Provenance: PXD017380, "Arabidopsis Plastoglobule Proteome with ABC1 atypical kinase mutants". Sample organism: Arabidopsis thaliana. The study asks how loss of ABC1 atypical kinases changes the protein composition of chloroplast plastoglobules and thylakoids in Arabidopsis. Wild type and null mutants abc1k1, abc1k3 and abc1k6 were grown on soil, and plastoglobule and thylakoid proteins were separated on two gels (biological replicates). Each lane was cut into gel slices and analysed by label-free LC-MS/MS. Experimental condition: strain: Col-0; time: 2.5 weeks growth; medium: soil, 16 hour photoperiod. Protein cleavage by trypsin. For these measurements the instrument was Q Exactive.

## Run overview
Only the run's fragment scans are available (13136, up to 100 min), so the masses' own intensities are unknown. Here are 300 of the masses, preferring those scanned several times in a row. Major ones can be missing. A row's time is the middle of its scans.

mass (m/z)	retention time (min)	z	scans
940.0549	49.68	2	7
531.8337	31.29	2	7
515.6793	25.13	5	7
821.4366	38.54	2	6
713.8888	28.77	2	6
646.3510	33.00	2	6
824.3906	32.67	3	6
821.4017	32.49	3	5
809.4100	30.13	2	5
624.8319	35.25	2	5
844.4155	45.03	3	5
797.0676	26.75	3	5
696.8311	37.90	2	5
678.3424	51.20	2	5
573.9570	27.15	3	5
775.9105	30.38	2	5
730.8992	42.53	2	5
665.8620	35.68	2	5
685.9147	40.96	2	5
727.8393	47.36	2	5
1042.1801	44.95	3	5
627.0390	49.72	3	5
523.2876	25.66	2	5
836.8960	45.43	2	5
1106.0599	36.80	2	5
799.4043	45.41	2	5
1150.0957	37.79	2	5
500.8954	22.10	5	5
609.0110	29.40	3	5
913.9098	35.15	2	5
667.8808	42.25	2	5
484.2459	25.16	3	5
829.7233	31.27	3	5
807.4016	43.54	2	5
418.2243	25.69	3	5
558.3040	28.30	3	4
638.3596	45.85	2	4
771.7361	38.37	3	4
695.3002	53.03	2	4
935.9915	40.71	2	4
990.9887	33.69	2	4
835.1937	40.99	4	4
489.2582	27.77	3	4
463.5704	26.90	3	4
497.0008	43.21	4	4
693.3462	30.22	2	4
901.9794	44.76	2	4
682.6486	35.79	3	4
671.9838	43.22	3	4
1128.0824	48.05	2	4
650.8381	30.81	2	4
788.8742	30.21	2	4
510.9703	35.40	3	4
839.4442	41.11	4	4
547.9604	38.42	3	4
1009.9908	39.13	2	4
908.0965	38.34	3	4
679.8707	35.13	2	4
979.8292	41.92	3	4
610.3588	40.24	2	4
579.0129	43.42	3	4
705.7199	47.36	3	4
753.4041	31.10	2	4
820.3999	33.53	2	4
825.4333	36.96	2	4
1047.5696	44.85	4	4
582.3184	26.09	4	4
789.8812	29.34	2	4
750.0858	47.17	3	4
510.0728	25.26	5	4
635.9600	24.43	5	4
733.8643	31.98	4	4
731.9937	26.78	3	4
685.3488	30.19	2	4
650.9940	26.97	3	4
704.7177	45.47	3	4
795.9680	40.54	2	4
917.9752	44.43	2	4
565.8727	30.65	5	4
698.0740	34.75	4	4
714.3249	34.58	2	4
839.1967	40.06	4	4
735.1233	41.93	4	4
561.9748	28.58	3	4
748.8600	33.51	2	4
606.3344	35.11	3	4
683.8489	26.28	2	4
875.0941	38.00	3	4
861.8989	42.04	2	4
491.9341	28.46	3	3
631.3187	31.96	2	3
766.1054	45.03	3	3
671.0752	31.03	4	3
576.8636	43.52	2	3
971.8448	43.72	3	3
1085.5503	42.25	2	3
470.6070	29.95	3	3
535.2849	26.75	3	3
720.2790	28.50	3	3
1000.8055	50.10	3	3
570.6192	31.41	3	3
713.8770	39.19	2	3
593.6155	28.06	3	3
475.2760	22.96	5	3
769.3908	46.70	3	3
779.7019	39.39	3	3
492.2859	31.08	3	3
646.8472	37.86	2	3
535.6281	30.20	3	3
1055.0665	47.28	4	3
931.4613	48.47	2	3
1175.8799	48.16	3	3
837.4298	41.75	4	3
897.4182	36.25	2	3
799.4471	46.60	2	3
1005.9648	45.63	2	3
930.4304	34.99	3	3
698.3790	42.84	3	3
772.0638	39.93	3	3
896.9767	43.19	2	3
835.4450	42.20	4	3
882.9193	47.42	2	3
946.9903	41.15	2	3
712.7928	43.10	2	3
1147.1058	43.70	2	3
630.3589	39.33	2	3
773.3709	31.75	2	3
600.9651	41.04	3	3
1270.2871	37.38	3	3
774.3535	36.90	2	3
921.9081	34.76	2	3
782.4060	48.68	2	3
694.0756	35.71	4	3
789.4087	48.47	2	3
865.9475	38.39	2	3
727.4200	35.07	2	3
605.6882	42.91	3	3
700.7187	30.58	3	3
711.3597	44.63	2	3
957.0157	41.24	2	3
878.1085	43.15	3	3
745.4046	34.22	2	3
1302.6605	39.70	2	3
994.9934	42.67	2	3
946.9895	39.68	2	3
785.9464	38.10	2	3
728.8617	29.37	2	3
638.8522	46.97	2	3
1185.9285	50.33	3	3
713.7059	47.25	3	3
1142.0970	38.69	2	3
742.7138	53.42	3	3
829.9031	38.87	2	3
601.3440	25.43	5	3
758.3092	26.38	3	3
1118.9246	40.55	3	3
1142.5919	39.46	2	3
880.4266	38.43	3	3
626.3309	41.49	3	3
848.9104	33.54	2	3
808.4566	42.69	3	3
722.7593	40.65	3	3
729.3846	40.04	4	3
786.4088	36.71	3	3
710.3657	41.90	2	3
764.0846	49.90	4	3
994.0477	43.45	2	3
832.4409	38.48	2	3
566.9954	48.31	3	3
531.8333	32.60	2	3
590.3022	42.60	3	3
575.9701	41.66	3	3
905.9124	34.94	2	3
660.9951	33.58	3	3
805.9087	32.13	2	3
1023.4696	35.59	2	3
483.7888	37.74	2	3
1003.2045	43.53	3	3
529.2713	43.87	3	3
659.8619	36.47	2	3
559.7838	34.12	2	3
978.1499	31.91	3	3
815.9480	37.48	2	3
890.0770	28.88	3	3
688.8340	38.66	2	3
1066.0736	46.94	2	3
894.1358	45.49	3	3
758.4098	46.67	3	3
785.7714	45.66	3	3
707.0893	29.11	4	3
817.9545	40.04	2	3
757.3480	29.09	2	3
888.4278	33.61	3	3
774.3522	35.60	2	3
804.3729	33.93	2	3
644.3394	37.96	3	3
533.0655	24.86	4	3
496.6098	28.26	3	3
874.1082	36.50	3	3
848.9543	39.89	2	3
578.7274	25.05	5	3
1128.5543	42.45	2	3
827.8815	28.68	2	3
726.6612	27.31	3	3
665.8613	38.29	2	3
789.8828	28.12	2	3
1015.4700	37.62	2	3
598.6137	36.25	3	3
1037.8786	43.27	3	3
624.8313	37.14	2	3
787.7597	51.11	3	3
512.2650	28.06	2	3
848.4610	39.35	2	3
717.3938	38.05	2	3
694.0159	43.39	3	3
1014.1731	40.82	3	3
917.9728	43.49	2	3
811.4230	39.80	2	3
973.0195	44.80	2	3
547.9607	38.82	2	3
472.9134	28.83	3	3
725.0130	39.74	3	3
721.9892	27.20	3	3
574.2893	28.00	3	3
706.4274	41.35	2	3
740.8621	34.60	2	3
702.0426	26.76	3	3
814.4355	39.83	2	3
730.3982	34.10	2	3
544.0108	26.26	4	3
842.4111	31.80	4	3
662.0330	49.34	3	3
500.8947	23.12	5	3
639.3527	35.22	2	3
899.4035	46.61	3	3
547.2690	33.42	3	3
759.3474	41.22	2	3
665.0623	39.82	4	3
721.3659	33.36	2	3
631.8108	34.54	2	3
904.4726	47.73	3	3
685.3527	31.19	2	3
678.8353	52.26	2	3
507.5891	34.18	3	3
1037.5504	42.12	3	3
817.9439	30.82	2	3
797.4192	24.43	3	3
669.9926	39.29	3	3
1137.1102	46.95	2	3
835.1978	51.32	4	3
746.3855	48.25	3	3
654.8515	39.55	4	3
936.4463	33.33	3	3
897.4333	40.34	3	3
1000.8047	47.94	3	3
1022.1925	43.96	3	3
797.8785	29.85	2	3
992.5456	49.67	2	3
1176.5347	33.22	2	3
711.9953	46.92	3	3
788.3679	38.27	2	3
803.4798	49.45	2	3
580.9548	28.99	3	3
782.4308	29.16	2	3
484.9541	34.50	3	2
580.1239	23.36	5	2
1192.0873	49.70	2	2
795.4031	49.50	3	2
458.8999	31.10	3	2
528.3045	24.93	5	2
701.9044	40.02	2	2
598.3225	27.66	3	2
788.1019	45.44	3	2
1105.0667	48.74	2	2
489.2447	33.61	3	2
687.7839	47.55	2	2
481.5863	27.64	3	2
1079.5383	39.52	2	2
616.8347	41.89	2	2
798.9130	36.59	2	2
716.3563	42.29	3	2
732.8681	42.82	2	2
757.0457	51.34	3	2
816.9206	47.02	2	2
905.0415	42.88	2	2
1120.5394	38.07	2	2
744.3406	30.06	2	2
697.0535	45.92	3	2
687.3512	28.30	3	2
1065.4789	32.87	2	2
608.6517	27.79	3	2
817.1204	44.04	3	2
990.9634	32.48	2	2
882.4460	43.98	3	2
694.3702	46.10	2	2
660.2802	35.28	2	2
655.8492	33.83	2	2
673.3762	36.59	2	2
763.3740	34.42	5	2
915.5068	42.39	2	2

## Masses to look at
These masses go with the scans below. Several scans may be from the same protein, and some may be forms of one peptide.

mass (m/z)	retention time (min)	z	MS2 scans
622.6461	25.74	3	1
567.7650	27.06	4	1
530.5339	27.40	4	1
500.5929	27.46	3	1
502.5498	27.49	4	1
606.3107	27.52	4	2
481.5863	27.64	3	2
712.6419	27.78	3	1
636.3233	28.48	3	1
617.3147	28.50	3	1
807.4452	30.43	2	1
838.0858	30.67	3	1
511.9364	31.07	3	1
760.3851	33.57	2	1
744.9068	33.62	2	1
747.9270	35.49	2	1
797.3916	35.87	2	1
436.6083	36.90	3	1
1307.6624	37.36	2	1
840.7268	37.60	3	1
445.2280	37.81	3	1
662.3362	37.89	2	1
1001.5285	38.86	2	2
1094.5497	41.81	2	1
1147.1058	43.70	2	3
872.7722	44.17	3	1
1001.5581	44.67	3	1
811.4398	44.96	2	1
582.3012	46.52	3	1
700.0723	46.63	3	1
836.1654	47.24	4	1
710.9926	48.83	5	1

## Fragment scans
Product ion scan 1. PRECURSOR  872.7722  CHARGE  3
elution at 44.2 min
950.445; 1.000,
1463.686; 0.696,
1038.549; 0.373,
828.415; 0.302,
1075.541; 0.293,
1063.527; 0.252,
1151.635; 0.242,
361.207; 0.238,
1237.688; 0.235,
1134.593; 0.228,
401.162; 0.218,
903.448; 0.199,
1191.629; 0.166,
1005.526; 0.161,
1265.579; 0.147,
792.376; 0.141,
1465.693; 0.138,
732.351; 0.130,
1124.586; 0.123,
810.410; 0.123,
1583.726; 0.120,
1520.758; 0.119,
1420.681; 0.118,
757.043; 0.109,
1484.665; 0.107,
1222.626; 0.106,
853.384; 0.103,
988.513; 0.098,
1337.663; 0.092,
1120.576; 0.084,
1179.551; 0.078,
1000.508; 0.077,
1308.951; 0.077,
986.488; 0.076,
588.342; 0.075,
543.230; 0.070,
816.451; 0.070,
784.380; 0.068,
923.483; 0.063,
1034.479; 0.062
Peak assignments:
1222.626	y20(2+)
923.483	b9
1124.586	b11
1463.686	b14
732.351	b14(2+)
1034.479	b18(2+)
Best match: GDLPIGVDRNSVDTWVYRNLFR and an aluminium ion in place of three protons (+23.958 Da), position not fixed by the fragments (confidence 0.35)
Protein: 4-alpha-glucanotransferase DPE2 (DPE2, Q8RXD9), if the peptide is right

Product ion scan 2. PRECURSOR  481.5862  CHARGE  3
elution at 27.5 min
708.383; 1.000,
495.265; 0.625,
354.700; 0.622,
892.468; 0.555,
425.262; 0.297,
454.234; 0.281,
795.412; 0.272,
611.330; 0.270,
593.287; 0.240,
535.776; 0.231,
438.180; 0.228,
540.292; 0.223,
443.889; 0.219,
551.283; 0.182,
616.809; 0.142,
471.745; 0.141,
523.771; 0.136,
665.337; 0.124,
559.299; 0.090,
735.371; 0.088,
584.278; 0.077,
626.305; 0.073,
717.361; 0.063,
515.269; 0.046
Peak assignments:
425.262	y3
540.292	y4
611.330	y5
708.383	y6
354.700	y6(2+)
795.412	y7
892.468	y8
495.265	y9(2+)
523.771	y10(2+)
559.299	y11(2+)
616.809	y12(2+)
665.337	y13(2+)
443.889	y13(3+)
454.234	b5
551.283	b6
735.371	b8
515.269	y10-NH3(2+)
717.361	b8-H2O
Best match: LPDAGPPSPADHLR (confidence 0.99)
Protein: L-ascorbate peroxidase T, chloroplastic (APXT, Q42593)

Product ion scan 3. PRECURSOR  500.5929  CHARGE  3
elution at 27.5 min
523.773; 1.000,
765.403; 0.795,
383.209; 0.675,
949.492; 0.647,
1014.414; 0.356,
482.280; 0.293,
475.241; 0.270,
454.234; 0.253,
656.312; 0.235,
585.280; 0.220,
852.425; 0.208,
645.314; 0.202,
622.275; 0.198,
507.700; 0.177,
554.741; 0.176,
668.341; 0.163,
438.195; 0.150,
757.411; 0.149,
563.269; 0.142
Compared with scan 2, the neutral mass is about 57.02 Da heavier. Shared peaks include scan 2's b5. Shifted by that mass, divided by the ion's charge: scan 2's y3 to 482.280, y5 to 668.341, y6 to 765.403, y6(2+) to 383.209, y7 to 852.425.
Peak assignments:
482.280	y3
668.341	y5
765.403	y6
383.209	y6(2+)
852.425	y7
949.492	y8
475.241	y8(2+)
523.773	y9(2+)
645.314	y12(2+)
454.234	b5
438.195	internal PDAGP
Best match: LPDAGPPSPADH[Carbamidomethyl]LR (confidence 0.70)
Protein: L-ascorbate peroxidase T, chloroplastic (APXT, Q42593), if the peptide is right

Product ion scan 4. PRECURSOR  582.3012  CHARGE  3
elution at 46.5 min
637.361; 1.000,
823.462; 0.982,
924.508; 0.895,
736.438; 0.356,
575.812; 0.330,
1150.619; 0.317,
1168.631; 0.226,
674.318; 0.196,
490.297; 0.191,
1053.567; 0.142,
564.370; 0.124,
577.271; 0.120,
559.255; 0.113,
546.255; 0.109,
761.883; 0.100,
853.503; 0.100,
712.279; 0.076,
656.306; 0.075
Peak assignments:
490.297	y4
637.361	y5
736.438	y6
823.462	y7
924.508	y8
1168.631	y10
577.271	b5
674.318	b6
1053.567	y9-H2O
1150.619	y10-H2O
575.812	y10-H2O(2+)
559.255	b5-H2O
656.306	b6-H2O
Best match: SVQFDPFTSVFETLK (confidence 0.90)
Protein: Chloroplastic lipocalin (CHL, Q9STS7)

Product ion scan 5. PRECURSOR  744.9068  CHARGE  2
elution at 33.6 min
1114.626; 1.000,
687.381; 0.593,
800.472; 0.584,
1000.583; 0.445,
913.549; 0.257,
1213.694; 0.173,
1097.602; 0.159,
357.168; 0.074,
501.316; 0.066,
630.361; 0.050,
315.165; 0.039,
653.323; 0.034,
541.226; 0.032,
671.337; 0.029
Peak assignments:
501.316	y4
630.361	y5
687.381	y6
800.472	y7
913.549	y8
1000.583	y9
1114.626	y10
1213.694	y11
1097.602	y10-NH3
671.337	b7-H2O
315.165	internal TVN
Best match: SSTVNSLIGEQVVR (confidence 0.99)
Protein: Translocase of chloroplast 33, chloroplastic (TOC33, O23680)

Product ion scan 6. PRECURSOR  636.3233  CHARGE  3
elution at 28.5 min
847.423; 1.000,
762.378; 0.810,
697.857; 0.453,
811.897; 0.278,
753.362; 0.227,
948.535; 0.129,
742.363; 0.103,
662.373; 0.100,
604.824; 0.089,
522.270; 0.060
Peak assignments:
662.373	y6
948.535	y8
604.824	y10(2+)
697.857	y12(2+)
762.378	y13(2+)
811.897	y14(2+)
847.423	y15(2+)
753.362	y13-H2O(2+)
Best match: NVAVEGEEMK[Carbamidomethyl]TTESVVK (confidence 0.35)
Protein: Light-harvesting complex-like protein 3 isotype 1, chloroplastic (LIL3.1, Q9SYX1), if the peptide is right

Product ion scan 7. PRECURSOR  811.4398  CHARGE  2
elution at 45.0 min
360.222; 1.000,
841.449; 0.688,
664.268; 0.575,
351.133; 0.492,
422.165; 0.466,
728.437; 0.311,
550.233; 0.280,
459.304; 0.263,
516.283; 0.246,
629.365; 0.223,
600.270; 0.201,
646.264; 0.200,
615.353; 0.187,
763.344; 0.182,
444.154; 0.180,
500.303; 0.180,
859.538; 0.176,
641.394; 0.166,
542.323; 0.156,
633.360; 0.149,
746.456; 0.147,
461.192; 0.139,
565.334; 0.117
Peak assignments:
351.133	y3
422.165	y4
550.233	y6
664.268	y7
763.344	y8
360.222	b3
459.304	b4
633.360	b6
746.456	b7
859.538	b8
615.353	b6-H2O
728.437	b7-H2O
Best match: FVLVSSILVNGAAM[Oxidation]GQ (confidence 0.99)
Protein: Uncharacterized protein At2g34460, chloroplastic (At2g34460, Q8H124)

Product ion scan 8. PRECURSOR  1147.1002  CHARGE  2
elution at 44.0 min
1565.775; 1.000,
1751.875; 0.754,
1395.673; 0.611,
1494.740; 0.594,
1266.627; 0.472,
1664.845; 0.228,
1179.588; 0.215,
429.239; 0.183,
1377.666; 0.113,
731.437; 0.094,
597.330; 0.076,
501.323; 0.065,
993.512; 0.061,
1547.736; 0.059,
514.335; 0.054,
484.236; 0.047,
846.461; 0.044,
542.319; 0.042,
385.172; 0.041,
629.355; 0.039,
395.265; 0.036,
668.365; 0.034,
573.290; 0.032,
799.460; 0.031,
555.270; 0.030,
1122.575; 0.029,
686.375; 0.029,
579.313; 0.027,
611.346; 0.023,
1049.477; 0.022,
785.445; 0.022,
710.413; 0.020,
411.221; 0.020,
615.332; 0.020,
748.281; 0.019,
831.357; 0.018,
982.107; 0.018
Peak assignments:
731.437	y7
846.461	y8
1122.575	y10
1179.588	y11
1266.627	y12
1395.673	y13
1494.740	y14
1565.775	y15
1664.845	y16
1751.875	y17
429.239	b4
542.319	b5
629.355	b6
799.460	b8
1377.666	y13-H2O
411.221	b4-H2O
611.346	b6-H2O
710.413	b7-H2O
Best match: IISDISVAVESGEFDTEGLLAK (confidence 0.99)
Protein: ACT domain-containing protein ACR11 (ACR11, Q9FZ47)

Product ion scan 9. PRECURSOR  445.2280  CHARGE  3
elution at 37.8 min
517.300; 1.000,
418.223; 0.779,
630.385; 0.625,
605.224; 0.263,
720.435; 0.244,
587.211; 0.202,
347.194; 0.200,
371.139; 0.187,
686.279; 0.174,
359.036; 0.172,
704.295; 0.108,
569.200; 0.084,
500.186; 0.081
Peak assignments:
347.194	y3
517.300	y5
630.385	y6
605.224	b5
704.295	b6
500.186	b4-H2O
587.211	b5-H2O
686.279	b6-H2O
Best match: TDWDSVIVAEAK (confidence 0.90)
Protein: Light-harvesting complex-like protein 3 isotype 1, chloroplastic (LIL3.1, Q9SYX1)

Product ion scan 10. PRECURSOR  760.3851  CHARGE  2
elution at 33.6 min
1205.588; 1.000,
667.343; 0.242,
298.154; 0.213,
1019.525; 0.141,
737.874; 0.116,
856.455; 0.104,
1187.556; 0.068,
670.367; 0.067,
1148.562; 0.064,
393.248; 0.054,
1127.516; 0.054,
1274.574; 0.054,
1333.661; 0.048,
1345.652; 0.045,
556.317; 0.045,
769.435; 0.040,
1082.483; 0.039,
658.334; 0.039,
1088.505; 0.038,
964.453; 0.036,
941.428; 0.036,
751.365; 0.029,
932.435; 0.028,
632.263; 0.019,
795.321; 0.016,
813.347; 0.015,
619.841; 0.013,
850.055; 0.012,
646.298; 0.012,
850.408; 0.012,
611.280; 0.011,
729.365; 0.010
Peak assignments:
393.248	y3
556.317	y4
670.367	y5
769.435	y6
856.455	y7
1019.525	y8
1148.562	y9
1205.588	y10
1333.661	y11
667.343	y11(2+)
850.408	b7
964.453	b8
1127.516	b9
1274.574	b10
1187.556	y10-H2O
658.334	y11-H2O(2+)
298.154	b2-NH3
646.298	b5-H2O
751.365	prec-H2O(2+)
Best match: WKGEYSVNYFVK (confidence 0.99)
Protein: Alpha/beta-Hydrolases superfamily protein (CLD1, F4KBJ3)

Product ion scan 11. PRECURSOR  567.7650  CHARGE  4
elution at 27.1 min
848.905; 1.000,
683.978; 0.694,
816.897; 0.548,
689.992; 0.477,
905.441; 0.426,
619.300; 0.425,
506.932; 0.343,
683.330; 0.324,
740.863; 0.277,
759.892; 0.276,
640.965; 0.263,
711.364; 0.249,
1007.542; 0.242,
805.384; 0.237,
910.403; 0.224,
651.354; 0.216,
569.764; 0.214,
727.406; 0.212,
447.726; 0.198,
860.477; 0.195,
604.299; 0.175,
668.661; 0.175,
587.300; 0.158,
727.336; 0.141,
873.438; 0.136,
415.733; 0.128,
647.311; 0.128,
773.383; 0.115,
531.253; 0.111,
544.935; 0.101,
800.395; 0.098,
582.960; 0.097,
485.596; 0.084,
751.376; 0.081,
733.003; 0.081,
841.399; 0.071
Peak assignments:
447.726	y7(2+)
569.764	y9(2+)
619.300	y10(2+)
740.863	y12(2+)
805.384	y13(2+)
848.905	y14(2+)
905.441	y15(2+)
689.992	y17(3+)
733.003	y18(3+)
587.300	y10-CH4SO(2+)
773.383	y13-CH4SO(2+)
816.897	y14-CH4SO(2+)
873.438	y15-CH4SO(2+)
Best match: AEEELSEDKVEDTDRLM[Oxidation]SR (confidence 0.99)
Protein: Peroxisomal membrane 22 kDa (Mpv17/PMP22) family protein (At4g03410, F4JI90)

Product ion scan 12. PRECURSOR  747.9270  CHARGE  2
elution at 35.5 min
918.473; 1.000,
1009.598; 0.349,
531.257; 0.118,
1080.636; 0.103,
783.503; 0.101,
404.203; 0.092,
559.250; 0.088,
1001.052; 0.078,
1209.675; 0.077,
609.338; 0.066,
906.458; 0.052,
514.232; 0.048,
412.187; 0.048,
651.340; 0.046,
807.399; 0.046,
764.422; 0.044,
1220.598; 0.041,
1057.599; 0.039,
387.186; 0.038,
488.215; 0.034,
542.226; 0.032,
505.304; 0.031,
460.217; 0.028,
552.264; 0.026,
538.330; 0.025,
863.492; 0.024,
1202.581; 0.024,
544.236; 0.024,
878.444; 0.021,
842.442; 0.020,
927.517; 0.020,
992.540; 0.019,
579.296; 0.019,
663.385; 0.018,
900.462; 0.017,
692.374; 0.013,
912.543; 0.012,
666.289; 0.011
Peak assignments:
783.503	y7
912.543	y8
1009.598	y9
505.304	y9(2+)
1080.636	y10
1209.675	y11
538.330	internal PVEVI
651.340	internal PEPVEV
Best match: VSVEAPEPVEVIVK (confidence 0.90)
Protein: Light-harvesting complex-like protein 3 isotype 1, chloroplastic (LIL3.1, Q9SYX1)

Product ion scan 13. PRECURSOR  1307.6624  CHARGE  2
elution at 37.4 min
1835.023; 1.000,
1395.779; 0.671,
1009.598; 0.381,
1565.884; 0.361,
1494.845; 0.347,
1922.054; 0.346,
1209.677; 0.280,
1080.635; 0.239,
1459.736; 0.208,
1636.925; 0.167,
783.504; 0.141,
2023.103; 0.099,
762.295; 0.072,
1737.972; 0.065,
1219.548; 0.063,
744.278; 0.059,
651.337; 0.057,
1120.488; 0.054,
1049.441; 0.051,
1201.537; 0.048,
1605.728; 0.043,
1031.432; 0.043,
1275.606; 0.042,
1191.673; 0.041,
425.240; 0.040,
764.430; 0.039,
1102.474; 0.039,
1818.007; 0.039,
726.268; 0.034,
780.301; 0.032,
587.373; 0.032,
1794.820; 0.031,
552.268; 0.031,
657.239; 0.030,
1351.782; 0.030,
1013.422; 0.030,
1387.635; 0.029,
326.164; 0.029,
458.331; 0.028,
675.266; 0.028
Compared with scan 12, the neutral mass is about 1119.47 Da heavier. Recurring here: that scan's y7, y9, y10 and y11.
Peak assignments:
458.331	y4
587.373	y5
783.504	y7
1009.598	y9
1080.635	y10
1209.677	y11
1395.779	y13
1494.845	y14
1565.884	y15
1636.925	y16
1737.972	y17
1835.023	y18
1922.054	y19
2023.103	y20
780.301	b9
1049.441	b12
1120.488	b13
1219.548	b14
1605.728	b18
1191.673	y11-H2O
1818.007	y18-NH3
675.266	b8-H2O
762.295	b9-H2O
1031.432	b12-H2O
1102.474	b13-H2O
1201.537	b14-H2O
1387.635	b16-H2O
425.240	internal PVEV
552.268	internal PEPVE
651.337	internal PEPVEV
Best match: ASSDSGSTSPTAAVSVEAPEPVEVIVK (confidence 0.99)
Protein: Light-harvesting complex-like protein 3 isotype 1, chloroplastic (LIL3.1, Q9SYX1)

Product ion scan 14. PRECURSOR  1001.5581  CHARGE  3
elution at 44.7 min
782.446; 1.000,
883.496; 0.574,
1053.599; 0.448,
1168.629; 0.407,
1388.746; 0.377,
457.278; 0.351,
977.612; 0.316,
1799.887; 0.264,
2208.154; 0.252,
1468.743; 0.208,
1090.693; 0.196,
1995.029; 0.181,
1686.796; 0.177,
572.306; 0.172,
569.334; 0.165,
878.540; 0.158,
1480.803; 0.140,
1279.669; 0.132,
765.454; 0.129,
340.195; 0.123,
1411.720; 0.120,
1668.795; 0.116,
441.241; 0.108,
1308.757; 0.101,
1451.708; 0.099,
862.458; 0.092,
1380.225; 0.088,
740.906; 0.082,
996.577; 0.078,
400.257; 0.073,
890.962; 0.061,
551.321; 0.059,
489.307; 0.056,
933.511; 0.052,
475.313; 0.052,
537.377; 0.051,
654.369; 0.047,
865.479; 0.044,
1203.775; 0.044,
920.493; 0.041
Peak assignments:
400.257	y4
457.278	y5
572.306	y6
782.446	y8
883.496	y9
996.577	y10
1053.599	y11
1168.629	y12
1411.720	y14
1468.743	y15
1686.796	y16
1799.887	y17
2208.154	y21
1388.746	y26(2+)
1203.775	b11
865.479	y9-H2O
1279.669	y13-NH3
1451.708	y15-NH3
1668.795	y16-H2O
1995.029	y19-NH3
1380.225	y26-NH3(2+)
569.334	internal PEITK
Best match: LIPEITKPVLVLW[Dioxidation]GDQDGLTPLDGPVGK (confidence 0.90)
Protein: Alpha/beta-Hydrolases superfamily protein (CLD1, F4KBJ3)

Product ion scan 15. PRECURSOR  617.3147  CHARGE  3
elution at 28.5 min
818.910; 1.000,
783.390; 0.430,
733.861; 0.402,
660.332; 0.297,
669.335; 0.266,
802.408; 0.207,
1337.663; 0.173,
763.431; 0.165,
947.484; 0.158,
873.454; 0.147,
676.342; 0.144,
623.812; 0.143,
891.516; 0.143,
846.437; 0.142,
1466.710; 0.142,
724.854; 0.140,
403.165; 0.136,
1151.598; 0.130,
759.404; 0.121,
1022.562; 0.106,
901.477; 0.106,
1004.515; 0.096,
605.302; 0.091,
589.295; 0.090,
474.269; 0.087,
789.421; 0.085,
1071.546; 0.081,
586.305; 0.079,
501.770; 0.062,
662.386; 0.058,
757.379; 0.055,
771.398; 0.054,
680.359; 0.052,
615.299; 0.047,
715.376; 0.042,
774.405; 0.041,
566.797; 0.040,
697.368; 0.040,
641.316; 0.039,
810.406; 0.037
Peak assignments:
891.516	y8
1022.562	y9
1151.598	y10
1337.663	y12
669.335	y12(2+)
1466.710	y13
733.861	y13(2+)
783.390	y14(2+)
818.910	y15(2+)
660.332	y12-H2O(2+)
724.854	y13-H2O(2+)
Best match: NVAVEGEEMKTTESVVK (confidence 0.99)
Protein: Light-harvesting complex-like protein 3 isotype 1, chloroplastic (LIL3.1, Q9SYX1)
Probable second peptide in the scan: RPLSSSSSVTSVADEGIR/3 at m/z 616.66, with y4 474.269, y5 589.295, b7 715.376, y7 759.404, b8 802.408, y8 846.437, b9 901.477, y9 947.484

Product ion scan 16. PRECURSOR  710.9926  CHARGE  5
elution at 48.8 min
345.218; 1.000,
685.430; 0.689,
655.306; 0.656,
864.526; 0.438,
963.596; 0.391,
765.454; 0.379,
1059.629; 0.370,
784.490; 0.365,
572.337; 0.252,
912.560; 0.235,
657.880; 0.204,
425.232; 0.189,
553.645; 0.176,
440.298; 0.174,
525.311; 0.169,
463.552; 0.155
Peak assignments:
345.218	y3
685.430	y6
912.560	y8
1059.629	y9
765.454	b8
864.526	b9
963.596	b10
Best match: VGLVAPIDVVVQPGNTGLDPSQTSFFQVLNIPTK (confidence 0.90)
Protein: Large ribosomal subunit protein uL10y (RPP0B, Q42112) (or a close relative)

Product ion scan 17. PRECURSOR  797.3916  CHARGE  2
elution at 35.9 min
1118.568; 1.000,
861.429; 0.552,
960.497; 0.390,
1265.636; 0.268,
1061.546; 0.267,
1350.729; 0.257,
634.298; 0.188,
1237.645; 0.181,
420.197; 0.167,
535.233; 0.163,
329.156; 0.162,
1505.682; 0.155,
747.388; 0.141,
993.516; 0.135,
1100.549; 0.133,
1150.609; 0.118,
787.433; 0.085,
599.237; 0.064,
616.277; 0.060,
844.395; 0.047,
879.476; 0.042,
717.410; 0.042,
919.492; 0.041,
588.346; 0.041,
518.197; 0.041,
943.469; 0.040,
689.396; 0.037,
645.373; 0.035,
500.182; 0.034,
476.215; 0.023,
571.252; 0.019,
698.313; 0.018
Peak assignments:
535.233	y4
634.298	y5
747.388	y6
861.429	y7
1061.546	y9
1118.568	y10
1265.636	y11
476.215	b4
844.395	y7-NH3
1100.549	y10-H2O
616.277	b6-H2O
Best match: VDNFGTVNLVDAC[Carbamidomethyl]R[Methyl] (confidence 0.55); VDNFGTVNLVD[Methyl]AC[Carbamidomethyl]R (confidence 0.35)
These differ only in where the modification sits.
Protein: Uncharacterized protein At2g34460, chloroplastic (At2g34460, Q8H124)

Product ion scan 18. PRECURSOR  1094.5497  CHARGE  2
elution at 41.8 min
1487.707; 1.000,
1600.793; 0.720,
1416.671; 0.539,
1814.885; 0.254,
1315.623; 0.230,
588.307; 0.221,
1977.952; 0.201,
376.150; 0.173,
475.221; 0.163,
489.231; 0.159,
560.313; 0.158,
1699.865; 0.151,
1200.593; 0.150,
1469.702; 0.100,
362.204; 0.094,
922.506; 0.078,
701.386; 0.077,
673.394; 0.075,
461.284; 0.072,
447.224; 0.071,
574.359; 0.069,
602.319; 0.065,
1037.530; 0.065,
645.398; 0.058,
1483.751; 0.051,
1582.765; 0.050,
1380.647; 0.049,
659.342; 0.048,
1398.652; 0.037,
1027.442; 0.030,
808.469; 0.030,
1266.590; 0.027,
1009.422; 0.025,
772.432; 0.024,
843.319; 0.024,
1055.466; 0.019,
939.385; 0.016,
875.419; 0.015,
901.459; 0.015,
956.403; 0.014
Peak assignments:
362.204	y4
574.359	y6
645.398	y7
808.469	y8
922.506	y9
1037.530	y10
1200.593	y11
1315.623	y12
1416.671	y13
1487.707	y14
1600.793	y15
1699.865	y16
1814.885	y17
1977.952	y18
489.231	b4
588.307	b5
701.386	b6
772.432	b7
1266.590	b11
1380.647	b12
1398.652	y13-H2O
1469.702	y14-H2O
1582.765	y15-H2O
560.313	a5
673.394	a6
376.150	internal PYD
475.221	internal PYDV
659.342	internal PYDVIA
Best match: LPYDVIATDYDNYALVSGAK (confidence 0.99)
Protein: Chloroplastic lipocalin (CHL, Q9STS7)

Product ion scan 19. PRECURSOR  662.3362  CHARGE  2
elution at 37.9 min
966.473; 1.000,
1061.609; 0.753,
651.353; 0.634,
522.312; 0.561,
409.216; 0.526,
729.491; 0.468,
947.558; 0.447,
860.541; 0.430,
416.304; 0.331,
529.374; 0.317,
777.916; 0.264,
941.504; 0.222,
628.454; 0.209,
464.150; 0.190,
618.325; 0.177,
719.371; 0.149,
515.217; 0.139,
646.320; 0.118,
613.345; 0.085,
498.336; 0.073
Peak assignments:
529.374	y5
628.454	y6
729.491	y7
860.541	y8
947.558	y9
1061.609	y10
464.150	b4
522.312	y10-H2O(2+)
Best match: DM[Oxidation]NSMTVLVLGK (confidence 0.90)
Protein: Translocase of chloroplast 33, chloroplastic (TOC33, O23680)

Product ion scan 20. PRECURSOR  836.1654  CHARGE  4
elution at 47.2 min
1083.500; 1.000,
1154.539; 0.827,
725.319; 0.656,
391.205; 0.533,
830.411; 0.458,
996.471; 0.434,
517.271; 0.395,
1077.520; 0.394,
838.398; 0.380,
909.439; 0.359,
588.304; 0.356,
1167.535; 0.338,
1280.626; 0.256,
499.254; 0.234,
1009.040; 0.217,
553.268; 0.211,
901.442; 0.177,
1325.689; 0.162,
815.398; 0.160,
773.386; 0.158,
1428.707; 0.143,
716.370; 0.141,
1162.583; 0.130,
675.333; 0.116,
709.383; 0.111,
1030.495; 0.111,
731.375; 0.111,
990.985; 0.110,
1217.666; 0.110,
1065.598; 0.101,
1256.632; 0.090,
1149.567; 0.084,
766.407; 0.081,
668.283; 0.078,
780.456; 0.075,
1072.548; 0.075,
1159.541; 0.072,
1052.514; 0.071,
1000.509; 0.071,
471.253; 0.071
Peak assignments:
391.205	y3
716.370	y6
773.386	y7
830.411	y8
901.442	y9
1030.495	y10
1159.541	y11
731.375	b6
1052.514	b9
1167.535	b10
1280.626	b11
1256.632	b23(2+)
990.985	b18-H2O(2+)
Best match: DKYPNISYADLFQLASATAIEEAGGPDIPM[Oxidation]K (confidence 0.90)
Protein: L-ascorbate peroxidase T, chloroplastic (APXT, Q42593)

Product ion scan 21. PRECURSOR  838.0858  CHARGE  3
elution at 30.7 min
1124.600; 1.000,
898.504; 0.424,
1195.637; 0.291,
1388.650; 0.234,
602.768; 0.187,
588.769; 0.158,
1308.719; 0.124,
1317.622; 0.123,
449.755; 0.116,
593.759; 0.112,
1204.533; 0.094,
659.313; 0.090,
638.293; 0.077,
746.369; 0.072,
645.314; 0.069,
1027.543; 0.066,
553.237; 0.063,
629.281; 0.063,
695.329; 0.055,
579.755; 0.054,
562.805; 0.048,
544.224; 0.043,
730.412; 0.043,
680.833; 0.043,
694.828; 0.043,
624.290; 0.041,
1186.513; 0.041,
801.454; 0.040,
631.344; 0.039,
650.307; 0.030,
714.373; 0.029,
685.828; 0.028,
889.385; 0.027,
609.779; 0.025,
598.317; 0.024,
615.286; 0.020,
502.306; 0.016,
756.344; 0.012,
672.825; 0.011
Peak assignments:
502.306	y4
631.344	y5
730.412	y6
801.454	y7
898.504	y8
449.755	y8(2+)
1027.543	y9
1124.600	y10
562.805	y10(2+)
1195.637	y11
598.317	y11(2+)
1308.719	y12
714.373	y19(3+)
889.385	b7
553.237	b9(2+)
1204.533	b10
602.768	b10(2+)
1317.622	b11
659.313	b11(2+)
1388.650	b12
694.828	b12(2+)
756.344	b6-H2O
544.224	b9-H2O(2+)
1186.513	b10-H2O
593.759	b10-H2O(2+)
650.307	b11-H2O(2+)
685.828	b12-H2O(2+)
695.329	b12(2+) 13C
Best match: [Acetyl]-AEEHKHDESVIAPEPAVEVVER (confidence 0.99)
Protein: Reticulon-like protein B1 (RTNLB1, Q9SUR3)

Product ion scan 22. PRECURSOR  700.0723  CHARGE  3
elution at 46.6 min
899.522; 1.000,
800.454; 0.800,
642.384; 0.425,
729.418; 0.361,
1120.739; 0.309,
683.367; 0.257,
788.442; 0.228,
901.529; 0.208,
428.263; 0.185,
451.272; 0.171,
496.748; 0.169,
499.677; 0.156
Peak assignments:
642.384	y6
729.418	y7
800.454	y8
899.522	y9
788.442	b9
Best match: ALVGGFSGVIAQVVASPADLVK (confidence 0.90)
Protein: Mitochondrial uncoupling protein 3 (PUMP3, Q9XI74)

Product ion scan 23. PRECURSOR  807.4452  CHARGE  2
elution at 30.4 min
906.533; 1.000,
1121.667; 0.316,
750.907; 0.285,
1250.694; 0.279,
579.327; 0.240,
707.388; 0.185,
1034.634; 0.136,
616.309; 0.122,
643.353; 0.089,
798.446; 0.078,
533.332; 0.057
Peak assignments:
533.332	y5
906.533	y8
1034.634	y9
1121.667	y10
1250.694	y11
707.388	y12(2+)
750.907	y13(2+)
798.446	prec-H2O(2+)
Best match: ISYESKPYITSVVK (confidence 0.99)
Protein: hypothetical protein (AT9943_LOCUS3214, A0A7G2E0W2)

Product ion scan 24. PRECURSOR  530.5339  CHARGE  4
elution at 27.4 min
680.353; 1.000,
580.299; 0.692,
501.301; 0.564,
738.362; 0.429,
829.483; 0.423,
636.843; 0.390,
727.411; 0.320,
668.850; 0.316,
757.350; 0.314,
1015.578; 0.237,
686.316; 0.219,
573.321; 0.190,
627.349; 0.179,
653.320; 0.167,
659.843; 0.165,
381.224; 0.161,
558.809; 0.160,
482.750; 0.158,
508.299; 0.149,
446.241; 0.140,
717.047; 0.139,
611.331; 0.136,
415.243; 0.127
Peak assignments:
501.301	y4
829.483	y7
415.243	y7(2+)
1015.578	y9
508.299	y9(2+)
558.809	y10(2+)
686.316	b7
757.350	b8
Best match: KEEAGNGAVFTSVTQVPEKK (confidence 0.90)
Protein: Protein disulfide isomerase pTAC5, chloroplastic (PTAC5, A1A6M1)

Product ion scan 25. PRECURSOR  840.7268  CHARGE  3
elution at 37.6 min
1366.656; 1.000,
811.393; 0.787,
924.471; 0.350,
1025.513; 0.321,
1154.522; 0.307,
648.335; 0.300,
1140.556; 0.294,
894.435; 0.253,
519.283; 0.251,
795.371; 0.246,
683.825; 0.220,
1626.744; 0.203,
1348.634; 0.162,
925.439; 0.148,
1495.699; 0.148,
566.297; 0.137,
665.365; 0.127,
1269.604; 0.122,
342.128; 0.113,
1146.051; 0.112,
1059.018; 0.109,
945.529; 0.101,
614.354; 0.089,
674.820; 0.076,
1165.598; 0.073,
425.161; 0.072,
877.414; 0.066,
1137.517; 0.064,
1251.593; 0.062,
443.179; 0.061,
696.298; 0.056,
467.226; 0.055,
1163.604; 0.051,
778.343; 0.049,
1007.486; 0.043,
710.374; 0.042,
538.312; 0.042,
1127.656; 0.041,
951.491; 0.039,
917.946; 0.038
Peak assignments:
648.335	y6
811.393	y7
924.471	y8
1140.556	y10
1269.604	y11
1366.656	y12
683.825	y12(2+)
1495.699	y13
1626.744	y14
1146.051	y21(2+)
696.298	b7
795.371	b8
894.435	b9
1154.522	b11
1251.593	y11-H2O
1348.634	y12-H2O
674.820	y12-H2O(2+)
778.343	b8-NH3
877.414	b9-NH3
342.128	internal PED
443.179	internal PEDT
467.226	internal PPTGN
566.297	internal PPTGNV
Best match: NDPPTGNVVMEPEDTLYEGSISR (confidence 0.99)
Protein: Uncharacterized protein At2g34460, chloroplastic (At2g34460, Q8H124)

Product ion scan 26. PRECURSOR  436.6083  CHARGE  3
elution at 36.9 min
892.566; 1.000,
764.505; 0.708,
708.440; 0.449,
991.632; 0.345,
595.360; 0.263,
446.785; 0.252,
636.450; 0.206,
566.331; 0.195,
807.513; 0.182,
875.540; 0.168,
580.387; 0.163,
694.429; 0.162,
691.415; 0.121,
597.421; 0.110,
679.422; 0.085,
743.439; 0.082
Peak assignments:
636.450	b6
764.505	b7
892.566	b8
446.785	b8(2+)
991.632	b9
875.540	b8-NH3
566.331	internal PLQQV
Best match: ALIKPLQQVLAN (confidence 0.80)
Protein: ACT domain-containing protein ACR11 (ACR11, Q9FZ47), if the peptide is right

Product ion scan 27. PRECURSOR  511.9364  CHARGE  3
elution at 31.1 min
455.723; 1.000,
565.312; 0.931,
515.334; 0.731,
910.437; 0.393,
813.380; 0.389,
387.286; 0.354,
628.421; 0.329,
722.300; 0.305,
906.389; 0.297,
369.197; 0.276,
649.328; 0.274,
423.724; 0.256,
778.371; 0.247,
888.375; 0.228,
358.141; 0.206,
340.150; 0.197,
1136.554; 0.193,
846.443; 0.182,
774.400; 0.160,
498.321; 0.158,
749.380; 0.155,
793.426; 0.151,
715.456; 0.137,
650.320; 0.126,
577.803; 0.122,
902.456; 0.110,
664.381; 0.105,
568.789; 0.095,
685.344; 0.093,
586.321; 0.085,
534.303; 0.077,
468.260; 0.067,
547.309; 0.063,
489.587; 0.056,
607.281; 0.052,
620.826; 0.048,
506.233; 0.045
Peak assignments:
515.334	y4
628.421	y5
715.456	y6
607.281	b5
722.300	b6
906.389	b8
888.375	b8-H2O
Best match: TS[Formyl]FKDDPSLQIVR (confidence 0.15); [Formyl]-TSFKDDPSLQIVR (confidence 0.10); T[Formyl]SFKDDPSLQIVR (confidence 0.10)
These differ only in where the modification sits.
Protein: Uncharacterized protein At2g34460, chloroplastic (At2g34460, Q8H124), if the peptide is right

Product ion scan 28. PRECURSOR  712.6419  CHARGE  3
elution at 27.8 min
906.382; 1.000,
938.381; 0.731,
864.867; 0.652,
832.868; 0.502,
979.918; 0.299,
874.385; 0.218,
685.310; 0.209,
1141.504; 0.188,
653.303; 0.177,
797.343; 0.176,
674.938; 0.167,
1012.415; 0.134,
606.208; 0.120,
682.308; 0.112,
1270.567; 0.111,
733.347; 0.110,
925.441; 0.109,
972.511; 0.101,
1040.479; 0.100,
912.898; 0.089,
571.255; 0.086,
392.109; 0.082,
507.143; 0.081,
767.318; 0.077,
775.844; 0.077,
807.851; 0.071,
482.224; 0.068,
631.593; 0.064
Peak assignments:
482.224	y4
682.308	y6
797.343	y7
925.441	y8
1141.504	y10
571.255	y10(2+)
1270.567	y11
685.310	y12(2+)
864.867	y15(2+)
938.381	y16(2+)
832.868	y15-CH4SO(2+)
906.382	y16-CH4SO(2+)
507.143	internal M[Oxidation]DED
Best match: LFM[Oxidation]DEDVETDKDEASTM[Oxidation]K (confidence 0.99)
Protein: Protein disulfide isomerase pTAC5, chloroplastic (PTAC5, A1A6M1)

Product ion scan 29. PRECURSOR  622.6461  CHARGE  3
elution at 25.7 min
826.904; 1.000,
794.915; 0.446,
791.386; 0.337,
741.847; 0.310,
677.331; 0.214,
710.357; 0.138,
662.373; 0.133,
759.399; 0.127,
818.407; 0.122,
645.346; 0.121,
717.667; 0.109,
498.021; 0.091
Compared with scan 15, the neutral mass is about 15.99 Da heavier. Shifted by that mass, divided by the ion's charge: scan 15's y12(2+) to 677.331, y13(2+) to 741.847, y14(2+) to 791.386, y15(2+) to 826.904.
Peak assignments:
662.373	y6
677.331	y12(2+)
741.847	y13(2+)
791.386	y14(2+)
826.904	y15(2+)
645.346	y6-NH3
Best match: NVAVEGEEM[Oxidation]KTTESVVK (confidence 0.90)
Protein: Light-harvesting complex-like protein 3 isotype 1, chloroplastic (LIL3.1, Q9SYX1)

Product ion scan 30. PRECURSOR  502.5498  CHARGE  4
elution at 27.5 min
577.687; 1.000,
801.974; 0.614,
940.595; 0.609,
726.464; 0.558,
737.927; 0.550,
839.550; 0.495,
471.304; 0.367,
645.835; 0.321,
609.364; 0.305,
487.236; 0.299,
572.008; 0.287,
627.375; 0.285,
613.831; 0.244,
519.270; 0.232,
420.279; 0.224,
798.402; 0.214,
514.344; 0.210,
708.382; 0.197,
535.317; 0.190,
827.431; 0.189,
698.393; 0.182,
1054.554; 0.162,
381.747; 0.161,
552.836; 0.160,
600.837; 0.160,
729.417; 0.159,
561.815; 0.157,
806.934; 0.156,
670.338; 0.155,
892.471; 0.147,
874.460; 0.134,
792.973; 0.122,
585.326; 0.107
Peak assignments:
726.464	y7
839.550	y8
420.279	y8(2+)
940.595	y9
609.364	y11(2+)
737.927	y14(2+)
801.974	y15(2+)
577.687	y16(3+)
600.837	y11-NH3(2+)
729.417	y14-NH3(2+)
792.973	y15-H2O(2+)
Best match: YIKKSGINYTIVRPGGLK (confidence 0.90)
Protein: Uncharacterized protein At2g34460, chloroplastic (At2g34460, Q8H124)

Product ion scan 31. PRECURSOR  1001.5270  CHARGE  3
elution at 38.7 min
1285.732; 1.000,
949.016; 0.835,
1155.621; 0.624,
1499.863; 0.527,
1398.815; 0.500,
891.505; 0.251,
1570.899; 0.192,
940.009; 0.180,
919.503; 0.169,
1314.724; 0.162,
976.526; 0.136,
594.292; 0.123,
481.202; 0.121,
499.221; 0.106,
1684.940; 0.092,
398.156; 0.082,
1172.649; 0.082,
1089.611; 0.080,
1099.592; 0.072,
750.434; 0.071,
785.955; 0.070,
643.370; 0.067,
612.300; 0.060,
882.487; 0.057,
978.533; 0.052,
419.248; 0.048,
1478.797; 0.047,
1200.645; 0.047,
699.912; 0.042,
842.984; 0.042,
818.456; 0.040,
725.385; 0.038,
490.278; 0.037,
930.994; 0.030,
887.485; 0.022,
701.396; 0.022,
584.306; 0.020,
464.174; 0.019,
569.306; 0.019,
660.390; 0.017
Peak assignments: -
Best match: no confident match

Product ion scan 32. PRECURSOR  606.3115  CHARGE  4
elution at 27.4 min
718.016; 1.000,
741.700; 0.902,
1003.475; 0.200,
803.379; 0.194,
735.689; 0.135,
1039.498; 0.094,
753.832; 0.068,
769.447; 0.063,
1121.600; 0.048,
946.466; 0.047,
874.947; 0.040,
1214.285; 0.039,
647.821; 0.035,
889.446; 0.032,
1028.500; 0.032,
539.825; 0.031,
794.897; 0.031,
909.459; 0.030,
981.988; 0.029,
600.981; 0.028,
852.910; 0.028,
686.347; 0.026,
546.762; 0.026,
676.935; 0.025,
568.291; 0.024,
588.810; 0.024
Peak assignments: -
Best match: unassigned

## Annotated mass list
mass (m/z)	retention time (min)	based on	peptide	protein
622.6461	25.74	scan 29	NVAVEGEEM[Oxidation]KTTESVVK	LIL3.1
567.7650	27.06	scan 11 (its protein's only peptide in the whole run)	AEEELSEDKVEDTDRLM[Oxidation]SR	Peroxisomal membrane 22 kDa (Mpv17/PMP22) family protein (F4JI90) (rests on one peptide)
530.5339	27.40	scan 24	KEEAGNGAVFTSVTQVPEKK	PTAC5
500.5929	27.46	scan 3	LPDAGPPSPADH[Carbamidomethyl]LR (uncertain)	APXT, if the peptide is right
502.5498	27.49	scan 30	YIKKSGINYTIVRPGGLK	At2g34460
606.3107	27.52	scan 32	unknown	-
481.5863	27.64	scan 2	LPDAGPPSPADHLR	APXT
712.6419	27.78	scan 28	LFM[Oxidation]DEDVETDKDEASTM[Oxidation]K	PTAC5
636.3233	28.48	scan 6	NVAVEGEEMK[Carbamidomethyl]TTESVVK (only a guess)	LIL3.1, if the peptide is right
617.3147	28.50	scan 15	NVAVEGEEMKTTESVVK	LIL3.1
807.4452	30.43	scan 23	ISYESKPYITSVVK	hypothetical protein (A0A7G2E0W2)
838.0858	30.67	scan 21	[Acetyl]-AEEHKHDESVIAPEPAVEVVER	RTNLB1
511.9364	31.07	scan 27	TS[Formyl]FKDDPSLQIVR (only a guess)	At2g34460, if the peptide is right
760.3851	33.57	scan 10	WKGEYSVNYFVK	CLD1
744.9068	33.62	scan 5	SSTVNSLIGEQVVR	TOC33
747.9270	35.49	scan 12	VSVEAPEPVEVIVK	LIL3.1
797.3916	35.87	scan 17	VDNFGTVNLVDAC[Carbamidomethyl]R[Methyl] (site uncertain)	At2g34460
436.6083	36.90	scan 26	ALIKPLQQVLAN (uncertain)	ACR11, if the peptide is right
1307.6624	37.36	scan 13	ASSDSGSTSPTAAVSVEAPEPVEVIVK	LIL3.1
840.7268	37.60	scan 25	NDPPTGNVVMEPEDTLYEGSISR	At2g34460
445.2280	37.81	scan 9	TDWDSVIVAEAK	LIL3.1
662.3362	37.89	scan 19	DM[Oxidation]NSMTVLVLGK	TOC33
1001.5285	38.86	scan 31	unknown	-
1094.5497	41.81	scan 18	LPYDVIATDYDNYALVSGAK	CHL
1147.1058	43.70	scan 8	IISDISVAVESGEFDTEGLLAK	ACR11
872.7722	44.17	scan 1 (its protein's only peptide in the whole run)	GDLPIGVDRNSVDTWVYRNLFR with an aluminium ion in place of three protons (+23.958 Da); the site is not settled (only a guess)	DPE2, if the peptide is right (rests on one peptide)
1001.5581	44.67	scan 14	LIPEITKPVLVLW[Dioxidation]GDQDGLTPLDGPVGK	CLD1
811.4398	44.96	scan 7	FVLVSSILVNGAAM[Oxidation]GQ	At2g34460
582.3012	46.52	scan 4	SVQFDPFTSVFETLK	CHL
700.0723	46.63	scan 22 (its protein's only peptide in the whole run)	ALVGGFSGVIAQVVASPADLVK	PUMP3 (rests on one peptide)
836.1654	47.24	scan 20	DKYPNISYADLFQLASATAIEEAGGPDIPM[Oxidation]K	APXT
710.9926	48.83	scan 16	VGLVAPIDVVVQPGNTGLDPSQTSFFQVLNIPTK	RPP0B (or a close relative)

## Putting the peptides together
- Scans 2 and 20: 2 peptides of L-ascorbate peroxidase T, chloroplastic (APXT, Q42593). These scans cover residues 160-190 and 208-221 of its 426 residues. Scan 3 may belong here too.
- Scans 4 and 18: 2 peptides of Chloroplastic lipocalin (CHL, Q9STS7). These scans cover residues 237-256 and 331-345 of its 353 residues.
- Scans 5 and 19: 2 peptides of Translocase of chloroplast 33, chloroplastic (TOC33, O23680). These scans cover residues 33-44 and 50-63 of its 297 residues.
- Scans 7, 17, 25 and 30: 4 peptides of Uncharacterized protein At2g34460, chloroplastic (At2g34460, Q8H124). These scans cover residues 136-149, 156-171 and 196-236 of its 280 residues. Scan 27 may belong here too.
- Scans 9, 12, 13, 15 and 29: 4 peptides of Light-harvesting complex-like protein 3 isotype 1, chloroplastic (LIL3.1, Q9SYX1). These scans cover residues 40-66, 85-101 and 123-134 of its 262 residues. Scan 6 may belong here too.
- Scans 10 and 14: 2 peptides of Alpha/beta-Hydrolases superfamily protein (CLD1, F4KBJ3). These scans cover residues 69-80 and 301-328 of its 374 residues.
- Scans 24 and 28: 2 peptides of Protein disulfide isomerase pTAC5, chloroplastic (PTAC5, A1A6M1). These scans cover residues 242-279 of its 387 residues.